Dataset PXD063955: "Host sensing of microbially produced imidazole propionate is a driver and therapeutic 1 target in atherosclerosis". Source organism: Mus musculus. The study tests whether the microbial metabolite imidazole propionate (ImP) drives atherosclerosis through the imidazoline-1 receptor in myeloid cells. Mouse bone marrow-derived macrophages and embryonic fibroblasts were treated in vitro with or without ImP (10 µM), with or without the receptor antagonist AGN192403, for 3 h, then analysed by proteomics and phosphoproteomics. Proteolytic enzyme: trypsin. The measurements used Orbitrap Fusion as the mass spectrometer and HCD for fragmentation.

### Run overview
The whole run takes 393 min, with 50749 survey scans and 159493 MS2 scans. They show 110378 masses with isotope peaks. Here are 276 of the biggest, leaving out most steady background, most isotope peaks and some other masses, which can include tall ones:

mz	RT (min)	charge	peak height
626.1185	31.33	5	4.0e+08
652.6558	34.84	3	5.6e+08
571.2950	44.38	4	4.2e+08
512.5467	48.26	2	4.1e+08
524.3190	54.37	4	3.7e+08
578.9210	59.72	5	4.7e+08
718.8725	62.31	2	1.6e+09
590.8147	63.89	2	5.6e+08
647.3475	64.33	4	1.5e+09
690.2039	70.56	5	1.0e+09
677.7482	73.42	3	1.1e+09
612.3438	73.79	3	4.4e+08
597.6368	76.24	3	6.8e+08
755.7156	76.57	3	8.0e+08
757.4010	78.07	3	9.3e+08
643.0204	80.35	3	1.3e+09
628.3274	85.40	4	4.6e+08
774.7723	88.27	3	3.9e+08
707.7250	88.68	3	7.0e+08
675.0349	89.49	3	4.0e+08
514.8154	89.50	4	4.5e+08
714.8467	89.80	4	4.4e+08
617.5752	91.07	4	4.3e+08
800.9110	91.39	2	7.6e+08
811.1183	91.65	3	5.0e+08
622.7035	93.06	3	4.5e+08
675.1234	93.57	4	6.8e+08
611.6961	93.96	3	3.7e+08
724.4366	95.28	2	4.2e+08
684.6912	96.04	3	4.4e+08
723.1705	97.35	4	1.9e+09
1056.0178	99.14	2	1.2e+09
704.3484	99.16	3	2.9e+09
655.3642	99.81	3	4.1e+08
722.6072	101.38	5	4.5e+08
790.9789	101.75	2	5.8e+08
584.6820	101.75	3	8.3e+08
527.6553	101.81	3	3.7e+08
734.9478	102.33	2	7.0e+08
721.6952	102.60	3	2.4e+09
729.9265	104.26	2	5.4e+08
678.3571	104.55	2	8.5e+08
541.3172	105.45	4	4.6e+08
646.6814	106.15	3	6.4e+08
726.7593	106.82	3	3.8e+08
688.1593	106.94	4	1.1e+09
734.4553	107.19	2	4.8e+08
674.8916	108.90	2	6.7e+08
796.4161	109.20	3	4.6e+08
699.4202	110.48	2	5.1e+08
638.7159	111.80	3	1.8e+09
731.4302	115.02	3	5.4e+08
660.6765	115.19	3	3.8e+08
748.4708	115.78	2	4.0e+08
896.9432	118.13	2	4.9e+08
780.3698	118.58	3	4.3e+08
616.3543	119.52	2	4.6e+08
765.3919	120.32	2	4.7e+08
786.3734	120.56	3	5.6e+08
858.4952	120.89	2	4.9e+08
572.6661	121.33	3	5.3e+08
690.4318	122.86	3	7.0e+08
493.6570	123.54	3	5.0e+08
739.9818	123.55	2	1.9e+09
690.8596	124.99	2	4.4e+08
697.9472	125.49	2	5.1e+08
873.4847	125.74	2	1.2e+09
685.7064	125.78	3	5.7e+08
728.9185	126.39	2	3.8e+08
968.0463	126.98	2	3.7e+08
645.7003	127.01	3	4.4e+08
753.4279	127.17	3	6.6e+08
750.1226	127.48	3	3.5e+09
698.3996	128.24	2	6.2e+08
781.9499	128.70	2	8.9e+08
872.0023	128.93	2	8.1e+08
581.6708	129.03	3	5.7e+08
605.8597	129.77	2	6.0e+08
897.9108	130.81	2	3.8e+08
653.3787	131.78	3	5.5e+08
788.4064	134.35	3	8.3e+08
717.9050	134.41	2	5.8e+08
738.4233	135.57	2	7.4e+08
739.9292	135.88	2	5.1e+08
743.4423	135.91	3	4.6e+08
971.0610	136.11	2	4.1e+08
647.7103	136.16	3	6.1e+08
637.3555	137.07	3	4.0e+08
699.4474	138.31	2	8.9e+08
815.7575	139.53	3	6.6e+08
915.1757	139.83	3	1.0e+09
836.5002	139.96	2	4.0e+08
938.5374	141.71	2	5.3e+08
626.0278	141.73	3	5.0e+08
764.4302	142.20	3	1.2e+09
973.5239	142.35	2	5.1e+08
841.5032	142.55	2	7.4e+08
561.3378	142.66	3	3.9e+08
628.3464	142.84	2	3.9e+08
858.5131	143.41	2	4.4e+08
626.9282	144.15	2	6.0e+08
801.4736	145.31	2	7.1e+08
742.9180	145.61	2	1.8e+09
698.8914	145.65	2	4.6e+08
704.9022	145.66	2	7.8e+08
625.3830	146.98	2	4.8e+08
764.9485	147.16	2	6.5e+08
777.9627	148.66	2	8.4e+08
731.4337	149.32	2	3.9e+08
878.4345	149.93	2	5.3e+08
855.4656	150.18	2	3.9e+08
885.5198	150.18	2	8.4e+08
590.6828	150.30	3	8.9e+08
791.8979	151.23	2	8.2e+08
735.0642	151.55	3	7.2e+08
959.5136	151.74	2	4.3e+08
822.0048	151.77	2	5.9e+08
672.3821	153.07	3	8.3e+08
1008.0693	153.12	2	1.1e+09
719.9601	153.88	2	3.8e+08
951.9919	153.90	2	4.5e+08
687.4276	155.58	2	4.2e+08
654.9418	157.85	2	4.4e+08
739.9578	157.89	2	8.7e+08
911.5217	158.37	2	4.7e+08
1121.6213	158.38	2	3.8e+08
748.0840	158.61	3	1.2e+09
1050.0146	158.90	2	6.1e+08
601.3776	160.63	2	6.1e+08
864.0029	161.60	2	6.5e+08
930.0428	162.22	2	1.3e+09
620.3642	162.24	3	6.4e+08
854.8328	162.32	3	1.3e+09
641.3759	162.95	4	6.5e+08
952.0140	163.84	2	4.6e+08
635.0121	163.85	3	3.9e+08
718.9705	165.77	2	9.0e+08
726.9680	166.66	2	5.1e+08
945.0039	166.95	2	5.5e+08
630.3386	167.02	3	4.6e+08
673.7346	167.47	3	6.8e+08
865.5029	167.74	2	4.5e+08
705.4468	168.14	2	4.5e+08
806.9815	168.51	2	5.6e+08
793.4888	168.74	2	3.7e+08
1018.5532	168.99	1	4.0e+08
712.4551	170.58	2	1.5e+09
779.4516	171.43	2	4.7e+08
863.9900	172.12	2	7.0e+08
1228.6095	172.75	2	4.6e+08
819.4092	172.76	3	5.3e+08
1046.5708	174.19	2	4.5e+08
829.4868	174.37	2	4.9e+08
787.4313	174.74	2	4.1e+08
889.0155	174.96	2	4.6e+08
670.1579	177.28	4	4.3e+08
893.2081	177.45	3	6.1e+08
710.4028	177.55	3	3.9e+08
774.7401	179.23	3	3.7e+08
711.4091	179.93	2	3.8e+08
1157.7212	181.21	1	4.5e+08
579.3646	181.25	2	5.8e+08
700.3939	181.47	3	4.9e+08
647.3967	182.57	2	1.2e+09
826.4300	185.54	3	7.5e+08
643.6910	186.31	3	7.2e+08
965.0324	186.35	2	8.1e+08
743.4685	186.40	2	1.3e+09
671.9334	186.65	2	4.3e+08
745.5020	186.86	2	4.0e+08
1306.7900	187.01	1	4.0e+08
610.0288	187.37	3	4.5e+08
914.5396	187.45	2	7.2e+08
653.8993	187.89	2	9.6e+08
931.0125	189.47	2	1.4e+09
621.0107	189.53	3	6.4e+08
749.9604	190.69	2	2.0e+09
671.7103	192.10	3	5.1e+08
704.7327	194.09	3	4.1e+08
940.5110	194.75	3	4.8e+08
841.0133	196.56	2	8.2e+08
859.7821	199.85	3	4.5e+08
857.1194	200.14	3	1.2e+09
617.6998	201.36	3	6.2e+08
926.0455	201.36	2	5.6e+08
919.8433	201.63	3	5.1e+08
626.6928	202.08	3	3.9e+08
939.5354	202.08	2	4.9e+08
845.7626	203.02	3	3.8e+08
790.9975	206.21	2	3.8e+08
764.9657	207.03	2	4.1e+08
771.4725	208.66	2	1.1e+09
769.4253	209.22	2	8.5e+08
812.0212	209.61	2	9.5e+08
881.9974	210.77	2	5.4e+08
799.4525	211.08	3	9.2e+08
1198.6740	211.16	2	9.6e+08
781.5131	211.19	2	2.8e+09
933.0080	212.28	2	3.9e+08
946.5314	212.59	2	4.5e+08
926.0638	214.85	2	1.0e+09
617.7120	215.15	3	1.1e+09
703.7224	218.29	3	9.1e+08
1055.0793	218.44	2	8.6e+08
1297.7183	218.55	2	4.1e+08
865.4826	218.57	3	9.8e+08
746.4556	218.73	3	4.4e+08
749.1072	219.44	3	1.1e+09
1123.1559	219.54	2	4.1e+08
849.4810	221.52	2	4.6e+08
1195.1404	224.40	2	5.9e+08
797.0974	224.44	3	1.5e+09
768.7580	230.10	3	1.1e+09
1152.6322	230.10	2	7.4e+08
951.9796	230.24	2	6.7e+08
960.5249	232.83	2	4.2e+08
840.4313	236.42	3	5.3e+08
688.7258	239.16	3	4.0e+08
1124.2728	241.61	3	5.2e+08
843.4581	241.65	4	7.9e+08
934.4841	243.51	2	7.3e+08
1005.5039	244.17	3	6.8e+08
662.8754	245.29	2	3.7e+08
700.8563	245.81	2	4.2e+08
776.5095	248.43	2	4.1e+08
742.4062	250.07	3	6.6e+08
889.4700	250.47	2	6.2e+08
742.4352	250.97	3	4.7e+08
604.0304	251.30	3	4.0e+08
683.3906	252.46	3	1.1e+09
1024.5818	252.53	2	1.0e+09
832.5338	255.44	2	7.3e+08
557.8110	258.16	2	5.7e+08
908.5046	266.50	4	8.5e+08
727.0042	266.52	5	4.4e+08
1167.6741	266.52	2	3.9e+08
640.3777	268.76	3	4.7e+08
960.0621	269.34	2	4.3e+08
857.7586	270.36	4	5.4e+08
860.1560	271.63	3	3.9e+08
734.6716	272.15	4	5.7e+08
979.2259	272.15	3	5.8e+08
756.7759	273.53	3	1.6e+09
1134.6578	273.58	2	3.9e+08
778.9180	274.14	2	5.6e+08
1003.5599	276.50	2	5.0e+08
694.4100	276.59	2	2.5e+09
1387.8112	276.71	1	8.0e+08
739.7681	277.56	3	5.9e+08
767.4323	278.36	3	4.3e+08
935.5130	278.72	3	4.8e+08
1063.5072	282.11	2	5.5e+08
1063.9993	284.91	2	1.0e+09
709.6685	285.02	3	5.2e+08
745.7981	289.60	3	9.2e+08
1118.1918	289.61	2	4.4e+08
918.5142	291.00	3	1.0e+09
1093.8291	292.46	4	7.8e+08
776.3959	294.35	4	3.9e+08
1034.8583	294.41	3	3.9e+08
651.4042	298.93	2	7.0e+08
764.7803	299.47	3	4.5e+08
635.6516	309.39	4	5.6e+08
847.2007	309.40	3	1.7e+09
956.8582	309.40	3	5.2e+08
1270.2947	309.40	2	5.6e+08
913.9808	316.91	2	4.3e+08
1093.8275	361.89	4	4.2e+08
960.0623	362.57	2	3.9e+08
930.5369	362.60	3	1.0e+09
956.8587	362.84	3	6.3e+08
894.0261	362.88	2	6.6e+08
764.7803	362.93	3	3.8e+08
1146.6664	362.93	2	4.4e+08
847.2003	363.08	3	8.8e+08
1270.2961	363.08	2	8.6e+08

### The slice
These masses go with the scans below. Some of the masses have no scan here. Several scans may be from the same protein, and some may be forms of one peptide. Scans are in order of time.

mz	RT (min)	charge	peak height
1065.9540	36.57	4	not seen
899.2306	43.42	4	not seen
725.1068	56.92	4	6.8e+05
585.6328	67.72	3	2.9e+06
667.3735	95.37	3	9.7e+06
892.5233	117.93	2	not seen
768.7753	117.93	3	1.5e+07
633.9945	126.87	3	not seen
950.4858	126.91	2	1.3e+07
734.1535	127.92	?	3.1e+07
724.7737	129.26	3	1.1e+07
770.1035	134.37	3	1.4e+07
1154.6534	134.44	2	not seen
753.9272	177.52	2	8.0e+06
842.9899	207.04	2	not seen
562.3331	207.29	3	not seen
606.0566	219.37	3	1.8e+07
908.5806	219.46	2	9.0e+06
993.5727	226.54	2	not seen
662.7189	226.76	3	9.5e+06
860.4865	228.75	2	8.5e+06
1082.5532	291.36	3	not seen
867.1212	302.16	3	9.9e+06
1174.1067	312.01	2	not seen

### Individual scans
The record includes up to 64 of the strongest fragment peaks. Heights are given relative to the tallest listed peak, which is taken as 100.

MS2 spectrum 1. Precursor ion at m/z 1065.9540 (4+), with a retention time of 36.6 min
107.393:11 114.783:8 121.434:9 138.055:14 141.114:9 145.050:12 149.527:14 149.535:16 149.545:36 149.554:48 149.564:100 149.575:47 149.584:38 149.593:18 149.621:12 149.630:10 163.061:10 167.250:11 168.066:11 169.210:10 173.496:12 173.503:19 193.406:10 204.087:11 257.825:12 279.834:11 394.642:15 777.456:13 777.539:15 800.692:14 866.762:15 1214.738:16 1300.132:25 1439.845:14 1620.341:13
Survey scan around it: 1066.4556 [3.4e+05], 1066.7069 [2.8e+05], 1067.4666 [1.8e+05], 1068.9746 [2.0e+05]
What each peak is: -
Matches: none found

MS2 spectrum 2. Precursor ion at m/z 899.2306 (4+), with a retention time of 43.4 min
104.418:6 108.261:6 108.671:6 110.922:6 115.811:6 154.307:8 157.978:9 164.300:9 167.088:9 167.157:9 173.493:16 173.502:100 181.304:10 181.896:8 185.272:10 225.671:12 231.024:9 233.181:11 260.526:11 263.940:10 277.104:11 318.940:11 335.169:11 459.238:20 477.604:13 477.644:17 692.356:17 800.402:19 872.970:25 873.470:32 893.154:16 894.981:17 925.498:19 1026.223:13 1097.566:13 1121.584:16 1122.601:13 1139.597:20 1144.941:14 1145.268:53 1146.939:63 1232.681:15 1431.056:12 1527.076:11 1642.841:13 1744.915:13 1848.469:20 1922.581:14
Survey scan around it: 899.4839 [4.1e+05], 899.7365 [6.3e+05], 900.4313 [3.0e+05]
What each peak is: 692.356 -> b4, 800.402 -> y8, 872.970 -> y15^2+, 873.470 -> y15^2+ 13C, 893.154 -> y22^3+, 894.981 -> precursor-NH3^4+, 925.498 -> b14^2+, 1121.584 -> b27^3+, 1232.681 -> y9, 1744.915 -> y15
Matches:
1. [TMTpro]-ENSGPGAAAAAESK[TMTpro]PAAGESK[TMTpro]PTGGQQGR 60%
2. other 40%

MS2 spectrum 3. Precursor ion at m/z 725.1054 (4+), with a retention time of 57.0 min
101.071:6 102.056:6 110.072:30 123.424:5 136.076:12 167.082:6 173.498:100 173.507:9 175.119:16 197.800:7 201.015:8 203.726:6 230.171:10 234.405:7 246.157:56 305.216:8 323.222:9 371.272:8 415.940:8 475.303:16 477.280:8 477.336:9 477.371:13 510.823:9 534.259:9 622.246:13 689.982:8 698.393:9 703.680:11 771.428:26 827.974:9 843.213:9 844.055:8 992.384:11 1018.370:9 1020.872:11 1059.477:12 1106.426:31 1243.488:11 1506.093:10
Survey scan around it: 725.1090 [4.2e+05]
What each peak is: -
Matches: unassigned

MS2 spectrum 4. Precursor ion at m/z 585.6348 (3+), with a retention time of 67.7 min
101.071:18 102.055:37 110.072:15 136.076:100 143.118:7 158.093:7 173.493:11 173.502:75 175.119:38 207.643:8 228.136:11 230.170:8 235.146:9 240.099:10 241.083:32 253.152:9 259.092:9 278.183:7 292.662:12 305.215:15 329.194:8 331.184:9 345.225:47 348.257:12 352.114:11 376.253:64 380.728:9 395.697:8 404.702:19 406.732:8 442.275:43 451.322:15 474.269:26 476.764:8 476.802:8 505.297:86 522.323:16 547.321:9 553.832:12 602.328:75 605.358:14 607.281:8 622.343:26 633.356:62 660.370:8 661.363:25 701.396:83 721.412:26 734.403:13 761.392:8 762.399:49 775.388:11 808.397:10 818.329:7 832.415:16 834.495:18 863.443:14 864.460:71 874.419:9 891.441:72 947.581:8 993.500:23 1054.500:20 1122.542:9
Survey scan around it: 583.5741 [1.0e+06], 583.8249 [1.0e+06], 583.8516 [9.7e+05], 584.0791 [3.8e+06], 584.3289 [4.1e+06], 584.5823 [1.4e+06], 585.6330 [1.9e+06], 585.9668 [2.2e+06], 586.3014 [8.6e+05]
What each peak is: 101.071 -> immonium Q, 102.055 -> immonium E, 136.076 -> immonium Y, 158.093 -> y1-NH3, 175.119 -> y1, 228.136 -> internal VQ, 241.083 -> internal EE-H2O, 259.092 -> internal EE, 292.662 -> y5-H2O^2+, 305.215 -> intact tag, 345.225 -> y3, 348.257 -> a1, 376.253 -> b1, 474.269 -> y4, 505.297 -> b2, 602.328 -> y5, 605.358 -> a3, 633.356 -> b3, 701.396 -> y6, 734.403 -> a4, 762.399 -> b4, 863.443 -> a5, 864.460 -> y7, 874.419 -> b5-NH3, 891.441 -> b5, 993.500 -> y8, 1054.500 -> b6, 1122.542 -> y9
Matches:
1. [TMTpro]-AEQEEYVQEGIR 99%

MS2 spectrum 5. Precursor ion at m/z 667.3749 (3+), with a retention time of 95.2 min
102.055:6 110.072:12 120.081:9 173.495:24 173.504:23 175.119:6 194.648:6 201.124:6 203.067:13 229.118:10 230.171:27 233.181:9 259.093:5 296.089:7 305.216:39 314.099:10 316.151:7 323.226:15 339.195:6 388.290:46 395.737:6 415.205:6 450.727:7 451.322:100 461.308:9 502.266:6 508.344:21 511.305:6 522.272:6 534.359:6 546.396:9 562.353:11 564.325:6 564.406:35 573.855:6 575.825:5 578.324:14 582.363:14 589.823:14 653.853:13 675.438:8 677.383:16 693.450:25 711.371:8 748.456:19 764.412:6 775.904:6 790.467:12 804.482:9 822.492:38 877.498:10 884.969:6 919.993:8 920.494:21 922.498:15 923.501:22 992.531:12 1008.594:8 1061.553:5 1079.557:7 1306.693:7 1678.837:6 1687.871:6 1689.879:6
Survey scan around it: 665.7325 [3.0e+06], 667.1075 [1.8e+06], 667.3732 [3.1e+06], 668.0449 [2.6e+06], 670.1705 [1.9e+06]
What each peak is: 102.055 -> immonium E, 203.067 -> b2, 305.216 -> intact tag, 316.151 -> b3, 451.322 -> y1, 546.396 -> y2-H2O, 564.406 -> y2, 589.823 -> b8^2+, 675.438 -> y3-H2O, 677.383 -> internal K[TMTpro]ED, 693.450 -> y3, 748.456 -> b4, 764.412 -> internal K[TMTpro]EDS, 790.467 -> internal DLK[TMTpro]E, 804.482 -> y4-H2O, 822.492 -> y4, 877.498 -> b5, 992.531 -> b6, 1008.594 -> y6, 1061.553 -> b7-H2O, 1079.557 -> b7
Matches:
1. SDLK[TMTpro]EDSVEELK[TMTpro] 99%

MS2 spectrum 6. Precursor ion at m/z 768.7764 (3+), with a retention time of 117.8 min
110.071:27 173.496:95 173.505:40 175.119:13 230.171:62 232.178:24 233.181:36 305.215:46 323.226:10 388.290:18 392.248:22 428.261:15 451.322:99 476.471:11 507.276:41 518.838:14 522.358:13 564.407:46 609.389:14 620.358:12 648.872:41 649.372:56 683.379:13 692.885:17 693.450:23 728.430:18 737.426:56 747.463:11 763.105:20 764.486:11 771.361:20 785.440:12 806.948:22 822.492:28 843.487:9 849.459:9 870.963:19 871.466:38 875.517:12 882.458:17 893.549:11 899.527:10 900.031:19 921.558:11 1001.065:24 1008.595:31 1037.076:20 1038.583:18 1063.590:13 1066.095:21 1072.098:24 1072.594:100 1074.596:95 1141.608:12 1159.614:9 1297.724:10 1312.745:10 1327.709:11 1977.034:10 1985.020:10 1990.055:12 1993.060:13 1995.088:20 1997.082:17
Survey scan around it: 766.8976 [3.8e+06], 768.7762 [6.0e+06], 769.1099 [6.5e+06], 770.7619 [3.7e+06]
Relative to scan 5, the neutral mass is about 304.20 Da heavier. Recurring here: that scan's y1, y2, y3, y4 and y6. Shifted by that mass: scan 5's b2 to 507.276, b3 to 620.358.
What each peak is: 305.215 -> intact tag, 392.248 -> b1, 451.322 -> y1, 507.276 -> b2, 564.407 -> y2, 620.358 -> b3, 648.872 -> b6^2+, 649.372 -> b6^2+ 13C, 683.379 -> b7-H2O^2+, 693.450 -> y3, 763.105 -> precursor-NH3^3+, 822.492 -> y4, 870.963 -> b10^2+, 871.466 -> b10^2+ 13C, 899.527 -> y10^2+, 900.031 -> y10^2+ 13C, 921.558 -> y5, 1008.595 -> y6
Matches:
1. [TMTpro]-SDLK[TMTpro]EDSVEELK[TMTpro] 99%

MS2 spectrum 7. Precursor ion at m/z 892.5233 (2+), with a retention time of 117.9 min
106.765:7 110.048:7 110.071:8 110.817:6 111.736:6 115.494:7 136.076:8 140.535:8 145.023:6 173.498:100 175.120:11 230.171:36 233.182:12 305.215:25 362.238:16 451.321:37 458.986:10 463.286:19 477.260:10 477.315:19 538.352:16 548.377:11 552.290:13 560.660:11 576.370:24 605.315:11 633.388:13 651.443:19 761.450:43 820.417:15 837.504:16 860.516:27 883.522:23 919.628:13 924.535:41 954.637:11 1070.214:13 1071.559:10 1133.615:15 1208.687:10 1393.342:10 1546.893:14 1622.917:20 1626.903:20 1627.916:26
What each peak is: 305.215 -> intact tag, 362.238 -> b1, 451.321 -> y1, 463.286 -> b2, 538.352 -> y2, 548.377 -> a3, 576.370 -> b3, 633.388 -> b4, 651.443 -> y3, 761.450 -> b5, 837.504 -> y5, 860.516 -> b6, 883.522 -> precursor-H2O^2+, 924.535 -> y6, 1133.615 -> b9, 1208.687 -> y9
Matches:
1. [TMTpro]-GTLGQVSGELSK[TMTpro] 99%

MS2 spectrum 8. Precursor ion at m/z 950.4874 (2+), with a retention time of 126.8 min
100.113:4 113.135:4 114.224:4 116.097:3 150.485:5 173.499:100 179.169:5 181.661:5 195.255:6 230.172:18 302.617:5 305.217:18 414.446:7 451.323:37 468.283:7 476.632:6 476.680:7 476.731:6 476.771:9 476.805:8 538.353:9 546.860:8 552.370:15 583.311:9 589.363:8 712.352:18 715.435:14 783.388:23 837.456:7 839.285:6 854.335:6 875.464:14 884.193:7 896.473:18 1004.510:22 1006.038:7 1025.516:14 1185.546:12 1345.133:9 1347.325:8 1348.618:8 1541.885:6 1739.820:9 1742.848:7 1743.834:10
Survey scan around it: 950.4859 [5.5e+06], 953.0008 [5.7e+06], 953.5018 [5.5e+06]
What each peak is: 305.217 -> intact tag, 451.323 -> y1, 468.283 -> b1, 552.370 -> y2, 583.311 -> b2, 712.352 -> b3, 715.435 -> y3, 783.388 -> b4, 875.464 -> y4, 896.473 -> b5, 1004.510 -> y5, 1025.516 -> b6, 1185.546 -> b7, 1348.618 -> b8
Matches:
1. [TMTpro]-YDEAIEC[Carbamidomethyl]YTK[TMTpro] 99%

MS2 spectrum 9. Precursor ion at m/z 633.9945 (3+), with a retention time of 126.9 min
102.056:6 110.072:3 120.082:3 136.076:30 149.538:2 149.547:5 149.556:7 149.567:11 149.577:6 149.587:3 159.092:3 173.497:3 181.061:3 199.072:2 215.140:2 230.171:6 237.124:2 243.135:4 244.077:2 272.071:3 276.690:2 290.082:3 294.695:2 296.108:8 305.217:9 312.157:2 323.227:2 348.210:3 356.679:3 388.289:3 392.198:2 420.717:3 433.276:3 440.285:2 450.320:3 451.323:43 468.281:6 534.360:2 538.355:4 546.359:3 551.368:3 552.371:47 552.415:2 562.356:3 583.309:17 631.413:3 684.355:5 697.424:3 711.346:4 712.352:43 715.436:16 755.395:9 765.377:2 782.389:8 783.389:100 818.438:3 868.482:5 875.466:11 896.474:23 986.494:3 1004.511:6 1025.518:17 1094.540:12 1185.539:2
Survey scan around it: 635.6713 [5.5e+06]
The same neutral mass as scan 8, in a different charge state and at about the same time. Recurring here: scan 8's b5, b6, b7, y1, y2, y3, y4 and y5.
What each peak is: 102.056 -> immonium E, 136.076 -> immonium Y, 215.140 -> internal IE-CO, 243.135 -> internal IE, 272.071 -> internal EC[Carbamidomethyl]-H2O, 276.690 -> y2^2+, 290.082 -> internal EC[Carbamidomethyl], 305.217 -> intact tag, 440.285 -> a1, 451.323 -> y1, 468.281 -> b1, 534.360 -> y2-H2O, 552.371 -> y2, 583.309 -> b2, 684.355 -> a3, 697.424 -> y3-H2O, 712.352 -> b3, 715.436 -> y3, 755.395 -> a4, 765.377 -> b4-H2O, 783.389 -> b4, 868.482 -> a5, 875.466 -> y4, 896.474 -> b5, 986.494 -> y5-H2O, 1004.511 -> y5, 1025.518 -> b6, 1185.539 -> b7
Matches:
1. [TMTpro]-YDEAIEC[Carbamidomethyl]YTK[TMTpro] 99%

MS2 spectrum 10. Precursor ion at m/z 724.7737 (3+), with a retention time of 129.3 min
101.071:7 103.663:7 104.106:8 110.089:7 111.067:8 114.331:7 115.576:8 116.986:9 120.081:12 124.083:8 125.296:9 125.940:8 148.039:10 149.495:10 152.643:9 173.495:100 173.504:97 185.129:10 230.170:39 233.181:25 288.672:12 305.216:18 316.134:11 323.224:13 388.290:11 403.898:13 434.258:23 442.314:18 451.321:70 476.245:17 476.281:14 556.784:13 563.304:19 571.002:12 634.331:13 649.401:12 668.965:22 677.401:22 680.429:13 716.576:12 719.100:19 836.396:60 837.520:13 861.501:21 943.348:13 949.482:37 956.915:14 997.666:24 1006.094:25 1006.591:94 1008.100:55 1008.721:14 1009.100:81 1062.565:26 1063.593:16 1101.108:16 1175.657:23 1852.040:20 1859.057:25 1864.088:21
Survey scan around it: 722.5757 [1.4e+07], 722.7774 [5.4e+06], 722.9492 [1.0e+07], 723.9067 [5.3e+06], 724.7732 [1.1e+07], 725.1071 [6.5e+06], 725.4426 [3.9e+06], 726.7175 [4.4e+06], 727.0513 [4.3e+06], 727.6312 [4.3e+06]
What each peak is: 305.216 -> intact tag, 434.258 -> b1, 442.314 -> y2^2+, 451.321 -> y1, 563.304 -> b2, 668.965 -> y6^2+, 719.100 -> precursor-NH3^3+, 836.396 -> b5, 861.501 -> b10^2+, 949.482 -> b6, 997.666 -> y3, 1062.565 -> b7, 1175.657 -> b8
Matches:
1. [TMTpro]-EEASDLLLNK[TMTpro]K[TMTpro] 99%

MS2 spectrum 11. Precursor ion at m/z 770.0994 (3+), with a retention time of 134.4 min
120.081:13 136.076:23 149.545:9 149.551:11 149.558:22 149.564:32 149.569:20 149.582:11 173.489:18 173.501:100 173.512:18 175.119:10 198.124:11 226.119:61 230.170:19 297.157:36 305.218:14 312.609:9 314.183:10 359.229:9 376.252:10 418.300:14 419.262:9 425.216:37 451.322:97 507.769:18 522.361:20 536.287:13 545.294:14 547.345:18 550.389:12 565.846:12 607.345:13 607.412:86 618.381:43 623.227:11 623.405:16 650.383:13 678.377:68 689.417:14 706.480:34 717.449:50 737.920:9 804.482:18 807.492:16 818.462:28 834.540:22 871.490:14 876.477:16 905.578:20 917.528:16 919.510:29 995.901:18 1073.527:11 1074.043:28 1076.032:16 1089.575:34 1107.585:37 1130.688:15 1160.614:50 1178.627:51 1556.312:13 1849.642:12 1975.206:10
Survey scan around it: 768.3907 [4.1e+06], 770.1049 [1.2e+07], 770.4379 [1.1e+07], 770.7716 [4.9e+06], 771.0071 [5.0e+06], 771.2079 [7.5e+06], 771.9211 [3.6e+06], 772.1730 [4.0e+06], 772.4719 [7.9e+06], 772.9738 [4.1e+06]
What each peak is: 198.124 -> internal PQ-CO, 226.119 -> internal PQ, 297.157 -> internal APQ, 305.218 -> intact tag, 418.300 -> b1, 425.216 -> internal PQAQ, 451.322 -> y1, 547.345 -> b2, 550.389 -> y2, 565.846 -> y8^2+, 607.412 -> y3, 618.381 -> b3, 706.480 -> y4, 717.449 -> b4, 804.482 -> b5, 834.540 -> y5, 905.578 -> y6, 919.510 -> b6, 1089.575 -> b8-H2O, 1107.585 -> b8, 1130.688 -> y8, 1160.614 -> b9-H2O, 1178.627 -> b9
Matches:
1. [TMTpro]-IEAVSDTSAPQAQVGVK[TMTpro] 90%

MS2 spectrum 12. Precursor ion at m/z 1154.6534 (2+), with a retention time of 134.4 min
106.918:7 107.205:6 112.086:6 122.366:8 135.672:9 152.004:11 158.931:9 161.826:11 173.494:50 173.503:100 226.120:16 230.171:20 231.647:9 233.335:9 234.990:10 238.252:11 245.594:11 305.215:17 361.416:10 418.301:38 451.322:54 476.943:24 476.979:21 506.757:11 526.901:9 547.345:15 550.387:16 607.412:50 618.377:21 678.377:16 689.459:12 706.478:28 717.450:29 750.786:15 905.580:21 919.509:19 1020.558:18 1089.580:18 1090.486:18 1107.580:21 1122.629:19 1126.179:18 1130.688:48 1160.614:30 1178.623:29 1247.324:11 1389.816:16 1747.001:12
Same neutral mass as scan 11, in a different charge state and at about the same time. Recurring here: scan 11's b8, b9, y1, y2, y3, y4, y6 and y8.
What each peak is: 226.120 -> internal PQ, 305.215 -> intact tag, 418.301 -> b1, 451.322 -> y1, 547.345 -> b2, 550.387 -> y2, 607.412 -> y3, 618.377 -> b3, 689.459 -> y4-NH3, 706.478 -> y4, 717.450 -> b4, 905.580 -> y6, 919.509 -> b6, 1020.558 -> b7, 1089.580 -> b8-H2O, 1107.580 -> b8, 1130.688 -> y8, 1160.614 -> b9-H2O, 1178.623 -> b9, 1389.816 -> y11
Matches:
1. [TMTpro]-IEAVSDTSAPQAQVGVK[TMTpro] 99%

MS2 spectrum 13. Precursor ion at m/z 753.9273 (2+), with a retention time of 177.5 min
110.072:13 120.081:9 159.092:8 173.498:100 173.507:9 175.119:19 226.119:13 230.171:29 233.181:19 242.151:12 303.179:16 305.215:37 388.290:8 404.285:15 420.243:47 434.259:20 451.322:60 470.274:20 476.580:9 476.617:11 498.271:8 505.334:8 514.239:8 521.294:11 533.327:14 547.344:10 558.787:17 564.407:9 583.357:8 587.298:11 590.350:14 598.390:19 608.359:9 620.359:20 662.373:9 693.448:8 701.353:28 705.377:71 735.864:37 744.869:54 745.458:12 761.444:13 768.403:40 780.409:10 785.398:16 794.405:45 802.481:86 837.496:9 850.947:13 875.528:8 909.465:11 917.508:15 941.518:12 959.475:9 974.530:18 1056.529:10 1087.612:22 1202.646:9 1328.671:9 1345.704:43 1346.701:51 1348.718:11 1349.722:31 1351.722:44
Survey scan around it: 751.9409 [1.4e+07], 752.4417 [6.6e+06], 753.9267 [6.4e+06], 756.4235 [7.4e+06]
What each peak is: 120.081 -> immonium F, 305.215 -> intact tag, 420.243 -> b1, 451.322 -> y1, 505.334 -> a2, 533.327 -> b2, 590.350 -> b3, 598.390 -> y2, 705.377 -> b4, 745.458 -> y3, 802.481 -> y4, 909.465 -> b6, 917.508 -> y5, 974.530 -> y6, 1056.529 -> b7, 1087.612 -> y7
Matches:
1. [TMTpro]-DLGN[Deamidated]GFFK[TMTpro] 99%

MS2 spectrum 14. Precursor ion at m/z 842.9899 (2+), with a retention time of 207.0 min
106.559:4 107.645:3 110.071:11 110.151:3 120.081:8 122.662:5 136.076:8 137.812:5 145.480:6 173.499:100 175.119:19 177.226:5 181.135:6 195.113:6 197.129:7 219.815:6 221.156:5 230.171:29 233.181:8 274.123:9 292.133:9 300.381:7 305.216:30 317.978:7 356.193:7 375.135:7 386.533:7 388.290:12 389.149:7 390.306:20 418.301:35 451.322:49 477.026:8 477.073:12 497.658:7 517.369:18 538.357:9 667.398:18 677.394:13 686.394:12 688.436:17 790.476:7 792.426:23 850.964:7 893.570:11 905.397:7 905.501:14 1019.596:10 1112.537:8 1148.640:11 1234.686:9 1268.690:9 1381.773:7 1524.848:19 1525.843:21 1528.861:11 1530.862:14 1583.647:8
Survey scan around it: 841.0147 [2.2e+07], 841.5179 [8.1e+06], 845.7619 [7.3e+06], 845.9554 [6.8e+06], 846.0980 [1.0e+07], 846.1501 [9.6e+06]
What each peak is: 305.216 -> intact tag, 375.135 -> internal VC[Carbamidomethyl]D, 389.149 -> internal C[Carbamidomethyl]DL, 390.306 -> a1, 418.301 -> b1, 451.322 -> y1, 517.369 -> b2, 538.357 -> y2, 667.398 -> y3, 677.394 -> b3, 792.426 -> b4, 893.570 -> y5, 905.501 -> b5, 1234.686 -> b8
Matches:
1. [TMTpro]-IVC[Carbamidomethyl]DLIESK[TMTpro] 99%

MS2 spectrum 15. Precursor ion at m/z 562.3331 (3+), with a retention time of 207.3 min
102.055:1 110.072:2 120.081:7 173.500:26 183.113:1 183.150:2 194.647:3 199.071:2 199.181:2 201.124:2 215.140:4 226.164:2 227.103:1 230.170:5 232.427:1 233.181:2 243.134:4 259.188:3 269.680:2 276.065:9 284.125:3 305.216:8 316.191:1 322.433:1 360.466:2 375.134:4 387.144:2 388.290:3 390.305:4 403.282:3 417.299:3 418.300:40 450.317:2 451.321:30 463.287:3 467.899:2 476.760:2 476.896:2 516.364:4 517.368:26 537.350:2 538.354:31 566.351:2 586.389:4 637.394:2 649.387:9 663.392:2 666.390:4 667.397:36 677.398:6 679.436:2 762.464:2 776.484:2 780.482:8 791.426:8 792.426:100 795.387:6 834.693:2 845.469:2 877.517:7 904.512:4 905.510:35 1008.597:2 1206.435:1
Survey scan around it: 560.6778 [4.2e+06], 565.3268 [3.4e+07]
Same neutral mass as scan 14, in a different charge state and at about the same time. The peaks in common include that scan's b1, b2, b3, b4, b5, y1, y2 and y3.
What each peak is: 102.055 -> immonium E, 215.140 -> internal IE-CO, 226.164 -> y1^2+, 243.134 -> internal IE, 269.680 -> y2^2+, 276.065 -> internal C[Carbamidomethyl]D, 305.216 -> intact tag, 375.134 -> internal VC[Carbamidomethyl]D, 390.305 -> a1, 418.300 -> b1, 451.321 -> y1, 517.368 -> b2, 538.354 -> y2, 649.387 -> y3-H2O, 667.397 -> y3, 677.398 -> b3, 762.464 -> y4-H2O, 780.482 -> y4, 792.426 -> b4, 877.517 -> a5, 905.510 -> b5, 1008.597 -> y6
Matches:
1. [TMTpro]-IVC[Carbamidomethyl]DLIESK[TMTpro] 99%

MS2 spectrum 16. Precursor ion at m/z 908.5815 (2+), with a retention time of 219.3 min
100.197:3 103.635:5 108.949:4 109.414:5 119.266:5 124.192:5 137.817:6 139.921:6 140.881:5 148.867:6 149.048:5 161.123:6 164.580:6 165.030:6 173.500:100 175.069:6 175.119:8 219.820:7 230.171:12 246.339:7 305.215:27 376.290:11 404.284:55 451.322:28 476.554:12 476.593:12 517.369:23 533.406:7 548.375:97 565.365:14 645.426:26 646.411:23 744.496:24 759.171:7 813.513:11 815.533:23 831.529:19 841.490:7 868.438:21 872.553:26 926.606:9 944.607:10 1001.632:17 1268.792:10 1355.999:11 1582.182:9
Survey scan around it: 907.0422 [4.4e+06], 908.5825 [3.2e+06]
What each peak is: 305.215 -> intact tag, 376.290 -> a1, 404.284 -> b1, 451.322 -> y1, 517.369 -> b2, 548.375 -> y2, 645.426 -> b3, 744.496 -> b4, 813.513 -> b5-H2O, 815.533 -> y5, 831.529 -> b5, 872.553 -> y6, 926.606 -> b6-H2O, 944.607 -> b6, 1001.632 -> b7, 1268.792 -> b10
Matches:
1. [TMTpro]-VLQVSIGPGLPK[TMTpro] 99%

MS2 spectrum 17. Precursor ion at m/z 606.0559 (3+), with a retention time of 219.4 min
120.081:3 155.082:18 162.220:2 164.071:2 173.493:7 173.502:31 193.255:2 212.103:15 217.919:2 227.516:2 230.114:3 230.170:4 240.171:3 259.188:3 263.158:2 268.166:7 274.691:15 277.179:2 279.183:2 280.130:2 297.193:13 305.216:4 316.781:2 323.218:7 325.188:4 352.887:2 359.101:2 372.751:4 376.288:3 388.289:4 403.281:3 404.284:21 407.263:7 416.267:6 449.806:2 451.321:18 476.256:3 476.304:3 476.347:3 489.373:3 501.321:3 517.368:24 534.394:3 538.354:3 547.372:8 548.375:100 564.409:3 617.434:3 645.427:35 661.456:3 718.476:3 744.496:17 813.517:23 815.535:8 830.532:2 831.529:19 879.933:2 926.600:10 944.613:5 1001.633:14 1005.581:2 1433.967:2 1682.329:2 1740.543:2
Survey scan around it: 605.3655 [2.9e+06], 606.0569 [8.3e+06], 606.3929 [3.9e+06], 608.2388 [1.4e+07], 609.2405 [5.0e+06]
Same neutral mass as scan 16, at another charge and at about the same time. Shared peaks include that scan's b3, b4, b5, b6, b7, y1, y2 and y5.
What each peak is: 155.082 -> internal GP, 212.103 -> internal GPG, 268.166 -> internal IGP, 274.691 -> y2^2+, 305.216 -> intact tag, 325.188 -> internal IGPG, 376.288 -> a1, 404.284 -> b1, 451.321 -> y1, 489.373 -> a2, 517.368 -> b2, 548.375 -> y2, 617.434 -> a3, 645.427 -> b3, 661.456 -> y3, 718.476 -> y4, 744.496 -> b4, 813.517 -> b5-H2O, 815.535 -> y5, 831.529 -> b5, 926.600 -> b6-H2O, 944.613 -> b6, 1001.633 -> b7
Matches:
1. [TMTpro]-VLQVSIGPGLPK[TMTpro] 99%

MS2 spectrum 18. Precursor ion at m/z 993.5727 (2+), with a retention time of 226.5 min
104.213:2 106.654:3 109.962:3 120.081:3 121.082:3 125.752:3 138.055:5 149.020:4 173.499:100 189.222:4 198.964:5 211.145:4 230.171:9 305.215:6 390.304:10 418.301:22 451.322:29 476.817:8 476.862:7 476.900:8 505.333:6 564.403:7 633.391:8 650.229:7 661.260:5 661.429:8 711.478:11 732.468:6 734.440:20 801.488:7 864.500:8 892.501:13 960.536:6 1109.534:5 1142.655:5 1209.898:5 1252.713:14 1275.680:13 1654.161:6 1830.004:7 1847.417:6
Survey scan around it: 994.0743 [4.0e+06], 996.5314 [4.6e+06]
What each peak is: 120.081 -> immonium F, 305.215 -> intact tag, 390.304 -> a1, 418.301 -> b1, 451.322 -> y1, 505.333 -> b2, 564.403 -> y2, 633.391 -> b3, 711.478 -> y3, 734.440 -> b4, 960.536 -> b6, 1252.713 -> y8, 1275.680 -> b9
Matches:
1. [TMTpro]-LSQTPESLDFLK[TMTpro] 99%

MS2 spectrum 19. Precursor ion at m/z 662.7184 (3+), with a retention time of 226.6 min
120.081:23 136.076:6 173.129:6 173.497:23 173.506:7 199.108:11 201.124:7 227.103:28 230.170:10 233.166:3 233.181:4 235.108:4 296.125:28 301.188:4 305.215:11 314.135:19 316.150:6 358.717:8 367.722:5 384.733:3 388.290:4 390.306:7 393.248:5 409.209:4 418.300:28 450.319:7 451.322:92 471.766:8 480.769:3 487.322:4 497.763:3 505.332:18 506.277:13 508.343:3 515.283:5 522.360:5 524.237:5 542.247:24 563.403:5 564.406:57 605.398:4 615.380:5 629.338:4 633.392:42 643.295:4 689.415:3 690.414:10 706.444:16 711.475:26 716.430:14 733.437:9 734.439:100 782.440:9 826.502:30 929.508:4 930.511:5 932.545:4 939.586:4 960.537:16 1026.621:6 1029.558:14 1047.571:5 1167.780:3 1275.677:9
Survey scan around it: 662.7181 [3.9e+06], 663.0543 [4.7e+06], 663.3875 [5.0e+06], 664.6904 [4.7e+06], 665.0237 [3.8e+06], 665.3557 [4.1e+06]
The same neutral mass as scan 18, in a different charge state and at about the same time. Recurring here: that scan's b2, b3, b4, b6, b9, y1, y2 and y3.
What each peak is: 120.081 -> immonium F, 173.129 -> internal SL-CO, 199.108 -> internal TP, 201.124 -> internal SL, 227.103 -> internal PE, 296.125 -> internal PES-H2O, 305.215 -> intact tag, 314.135 -> internal PES, 316.150 -> internal SLD, 390.306 -> a1, 418.300 -> b1, 451.322 -> y1, 487.322 -> b2-H2O, 505.332 -> b2, 542.247 -> internal PESLD, 564.406 -> y2, 605.398 -> a3, 615.380 -> b3-H2O, 633.392 -> b3, 706.444 -> a4, 711.475 -> y3, 716.430 -> b4-H2O, 734.439 -> b4, 826.502 -> y4, 932.545 -> a6, 939.586 -> y5, 960.537 -> b6, 1026.621 -> y6, 1029.558 -> b7-H2O, 1047.571 -> b7, 1275.677 -> b9
Matches:
1. [TMTpro]-LSQTPESLDFLK[TMTpro] 99%

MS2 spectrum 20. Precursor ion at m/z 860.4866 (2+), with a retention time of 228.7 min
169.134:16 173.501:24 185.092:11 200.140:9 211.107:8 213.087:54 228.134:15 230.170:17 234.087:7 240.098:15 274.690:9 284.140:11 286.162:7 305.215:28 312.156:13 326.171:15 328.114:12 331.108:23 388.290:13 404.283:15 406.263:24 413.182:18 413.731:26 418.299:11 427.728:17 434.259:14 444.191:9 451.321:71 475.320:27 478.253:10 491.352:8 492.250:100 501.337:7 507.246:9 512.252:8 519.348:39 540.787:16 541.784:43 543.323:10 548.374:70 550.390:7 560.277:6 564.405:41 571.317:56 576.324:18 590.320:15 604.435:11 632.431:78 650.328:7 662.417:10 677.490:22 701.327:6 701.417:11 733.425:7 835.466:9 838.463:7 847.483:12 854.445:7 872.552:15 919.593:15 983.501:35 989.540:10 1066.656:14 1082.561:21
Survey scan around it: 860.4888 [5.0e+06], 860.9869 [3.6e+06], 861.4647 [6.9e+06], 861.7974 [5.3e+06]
What each peak is: 200.140 -> a2, 211.107 -> b2-NH3, 228.134 -> b2, 305.215 -> intact tag, 451.321 -> y1, 564.405 -> y2, 677.490 -> y3, 919.593 -> y5, 1066.656 -> y6
Matches:
1. NLDPDVFNQIIK[TMTpro] 99%

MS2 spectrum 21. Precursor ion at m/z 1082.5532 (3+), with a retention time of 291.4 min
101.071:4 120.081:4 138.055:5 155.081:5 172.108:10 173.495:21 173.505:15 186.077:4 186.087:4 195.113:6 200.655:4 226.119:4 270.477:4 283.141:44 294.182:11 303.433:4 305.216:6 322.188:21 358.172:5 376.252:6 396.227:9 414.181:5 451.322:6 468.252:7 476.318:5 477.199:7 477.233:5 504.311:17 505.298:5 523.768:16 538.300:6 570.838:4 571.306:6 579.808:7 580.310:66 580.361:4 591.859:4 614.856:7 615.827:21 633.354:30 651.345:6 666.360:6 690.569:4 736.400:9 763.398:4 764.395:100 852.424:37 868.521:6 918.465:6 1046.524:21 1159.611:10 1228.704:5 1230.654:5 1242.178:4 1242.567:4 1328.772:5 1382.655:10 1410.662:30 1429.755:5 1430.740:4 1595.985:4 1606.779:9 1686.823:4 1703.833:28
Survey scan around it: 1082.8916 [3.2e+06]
What each peak is: 101.071 -> immonium Q, 120.081 -> immonium F, 155.081 -> internal PG, 186.087 -> internal GQ, 195.113 -> internal PP, 283.141 -> internal PGQ, 294.182 -> internal PPV, 305.216 -> intact tag, 322.188 -> y2, 376.252 -> b1, 396.227 -> internal PGQL, 414.181 -> internal QMPG, 505.298 -> b2, 538.300 -> internal PGQLAA, 633.354 -> b3, 736.400 -> a4, 764.395 -> b4, 852.424 -> y15^2+, 918.465 -> b6, 1046.524 -> b7, 1159.611 -> b8, 1230.654 -> b9, 1242.567 -> y10, 1410.662 -> y12, 1429.755 -> b12, 1606.779 -> y14, 1686.823 -> y15-NH3, 1703.833 -> y15
Matches:
1. [TMTpro]-AEQMPGQLAAAGLPPVPANSFQLESDFR 99%

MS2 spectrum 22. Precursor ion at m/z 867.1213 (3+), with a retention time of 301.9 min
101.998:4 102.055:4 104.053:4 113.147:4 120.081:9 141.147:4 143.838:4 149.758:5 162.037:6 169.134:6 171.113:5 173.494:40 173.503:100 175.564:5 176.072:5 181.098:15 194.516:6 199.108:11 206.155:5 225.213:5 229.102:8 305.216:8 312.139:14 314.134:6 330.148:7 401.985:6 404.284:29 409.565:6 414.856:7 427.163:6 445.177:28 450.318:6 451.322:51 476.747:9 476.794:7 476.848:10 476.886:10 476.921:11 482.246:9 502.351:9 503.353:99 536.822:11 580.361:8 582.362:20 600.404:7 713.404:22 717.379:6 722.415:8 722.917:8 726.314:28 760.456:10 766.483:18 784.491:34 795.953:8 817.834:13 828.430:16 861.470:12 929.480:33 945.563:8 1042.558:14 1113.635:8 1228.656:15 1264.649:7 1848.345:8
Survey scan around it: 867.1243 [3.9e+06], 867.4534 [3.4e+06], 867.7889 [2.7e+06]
What each peak is: 104.053 -> immonium M, 171.113 -> internal PT-CO, 181.098 -> internal PT-H2O, 199.108 -> internal PT, 229.102 -> internal PM, 305.216 -> intact tag, 312.139 -> internal PMT-H2O, 314.134 -> internal TDP, 330.148 -> internal PMT, 404.284 -> b1, 445.177 -> internal PMTD, 451.322 -> y1, 503.353 -> b2, 582.362 -> y2, 600.404 -> b3, 713.404 -> y3, 766.483 -> b5-H2O, 784.491 -> b5, 828.430 -> y4, 929.480 -> y5, 1042.558 -> y6, 1113.635 -> b8, 1228.656 -> b9
Matches:
1. [TMTpro]-VVPPSPMTDPTMLTDMMK[TMTpro] 99%

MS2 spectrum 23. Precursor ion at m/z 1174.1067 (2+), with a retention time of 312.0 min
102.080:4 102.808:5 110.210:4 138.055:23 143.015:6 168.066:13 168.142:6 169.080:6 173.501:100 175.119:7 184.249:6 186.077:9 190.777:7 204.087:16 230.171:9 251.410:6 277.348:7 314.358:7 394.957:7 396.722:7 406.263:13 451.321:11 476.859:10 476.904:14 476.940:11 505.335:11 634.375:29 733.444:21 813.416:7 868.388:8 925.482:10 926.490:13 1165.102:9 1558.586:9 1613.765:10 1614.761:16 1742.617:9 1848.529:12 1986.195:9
What each peak is: -
Matches: no reliable match

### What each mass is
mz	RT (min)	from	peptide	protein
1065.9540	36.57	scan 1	unlabelled	-
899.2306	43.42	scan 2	[TMTpro]-ENSGPGAAAAAESK[TMTpro]PAAGESK[TMTpro]PTGGQQGR (uncertain)	Rpap3, if the peptide is right
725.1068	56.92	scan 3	unlabelled	-
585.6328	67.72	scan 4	[TMTpro]-AEQEEYVQEGIR	Myo1e (or a close relative)
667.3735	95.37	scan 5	SDLK[TMTpro]EDSVEELK[TMTpro]	Rpap3
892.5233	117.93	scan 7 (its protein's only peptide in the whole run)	[TMTpro]-GTLGQVSGELSK[TMTpro]	Setdb1 (rests on one peptide)
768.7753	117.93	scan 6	[TMTpro]-SDLK[TMTpro]EDSVEELK[TMTpro]	Rpap3
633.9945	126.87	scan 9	[TMTpro]-YDEAIEC[Carbamidomethyl]YTK[TMTpro]	Rpap3
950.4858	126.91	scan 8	[TMTpro]-YDEAIEC[Carbamidomethyl]YTK[TMTpro]	Rpap3
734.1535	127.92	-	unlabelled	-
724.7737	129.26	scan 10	[TMTpro]-EEASDLLLNK[TMTpro]K[TMTpro]	Myo1e
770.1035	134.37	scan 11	[TMTpro]-IEAVSDTSAPQAQVGVK[TMTpro]	Rpap3
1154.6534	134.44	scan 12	[TMTpro]-IEAVSDTSAPQAQVGVK[TMTpro]	Rpap3
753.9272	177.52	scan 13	[TMTpro]-DLGN[Deamidated]GFFK[TMTpro]	Rpap3
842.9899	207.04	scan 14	[TMTpro]-IVC[Carbamidomethyl]DLIESK[TMTpro]	Myo1e
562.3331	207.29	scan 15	[TMTpro]-IVC[Carbamidomethyl]DLIESK[TMTpro]	Myo1e
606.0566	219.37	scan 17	[TMTpro]-VLQVSIGPGLPK[TMTpro]	Myo1e
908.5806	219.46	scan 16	[TMTpro]-VLQVSIGPGLPK[TMTpro]	Myo1e
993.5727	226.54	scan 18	[TMTpro]-LSQTPESLDFLK[TMTpro]	Myo1e
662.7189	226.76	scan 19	[TMTpro]-LSQTPESLDFLK[TMTpro]	Myo1e
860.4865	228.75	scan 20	NLDPDVFNQIIK[TMTpro]	Rpap3
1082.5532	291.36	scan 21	[TMTpro]-AEQMPGQLAAAGLPPVPANSFQLESDFR	Rpap3
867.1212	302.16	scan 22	[TMTpro]-VVPPSPMTDPTMLTDMMK[TMTpro]	Emc3
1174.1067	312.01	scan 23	unlabelled	-

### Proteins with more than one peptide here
- Scans 4, 10, 14, 15, 16, 17, 18 and 19: 5 peptides of Unconventional myosin-Ie (Myo1e, E9Q634). These scans cover residues 423-434, 445-453, 720-730, 915-926 and 1007-1018 of its 1107 residues. 1 of the peptides could also come from a close relative.
- Scans 5, 6, 8, 9, 11, 12, 13, 20 and 21: 6 peptides of RNA polymerase II-associated protein 3 (Rpap3, Q9D706). These scans cover residues 150-159, 289-296, 494-510, 525-552, 580-591 and 644-655 of its 660 residues. Scan 2 may belong here too.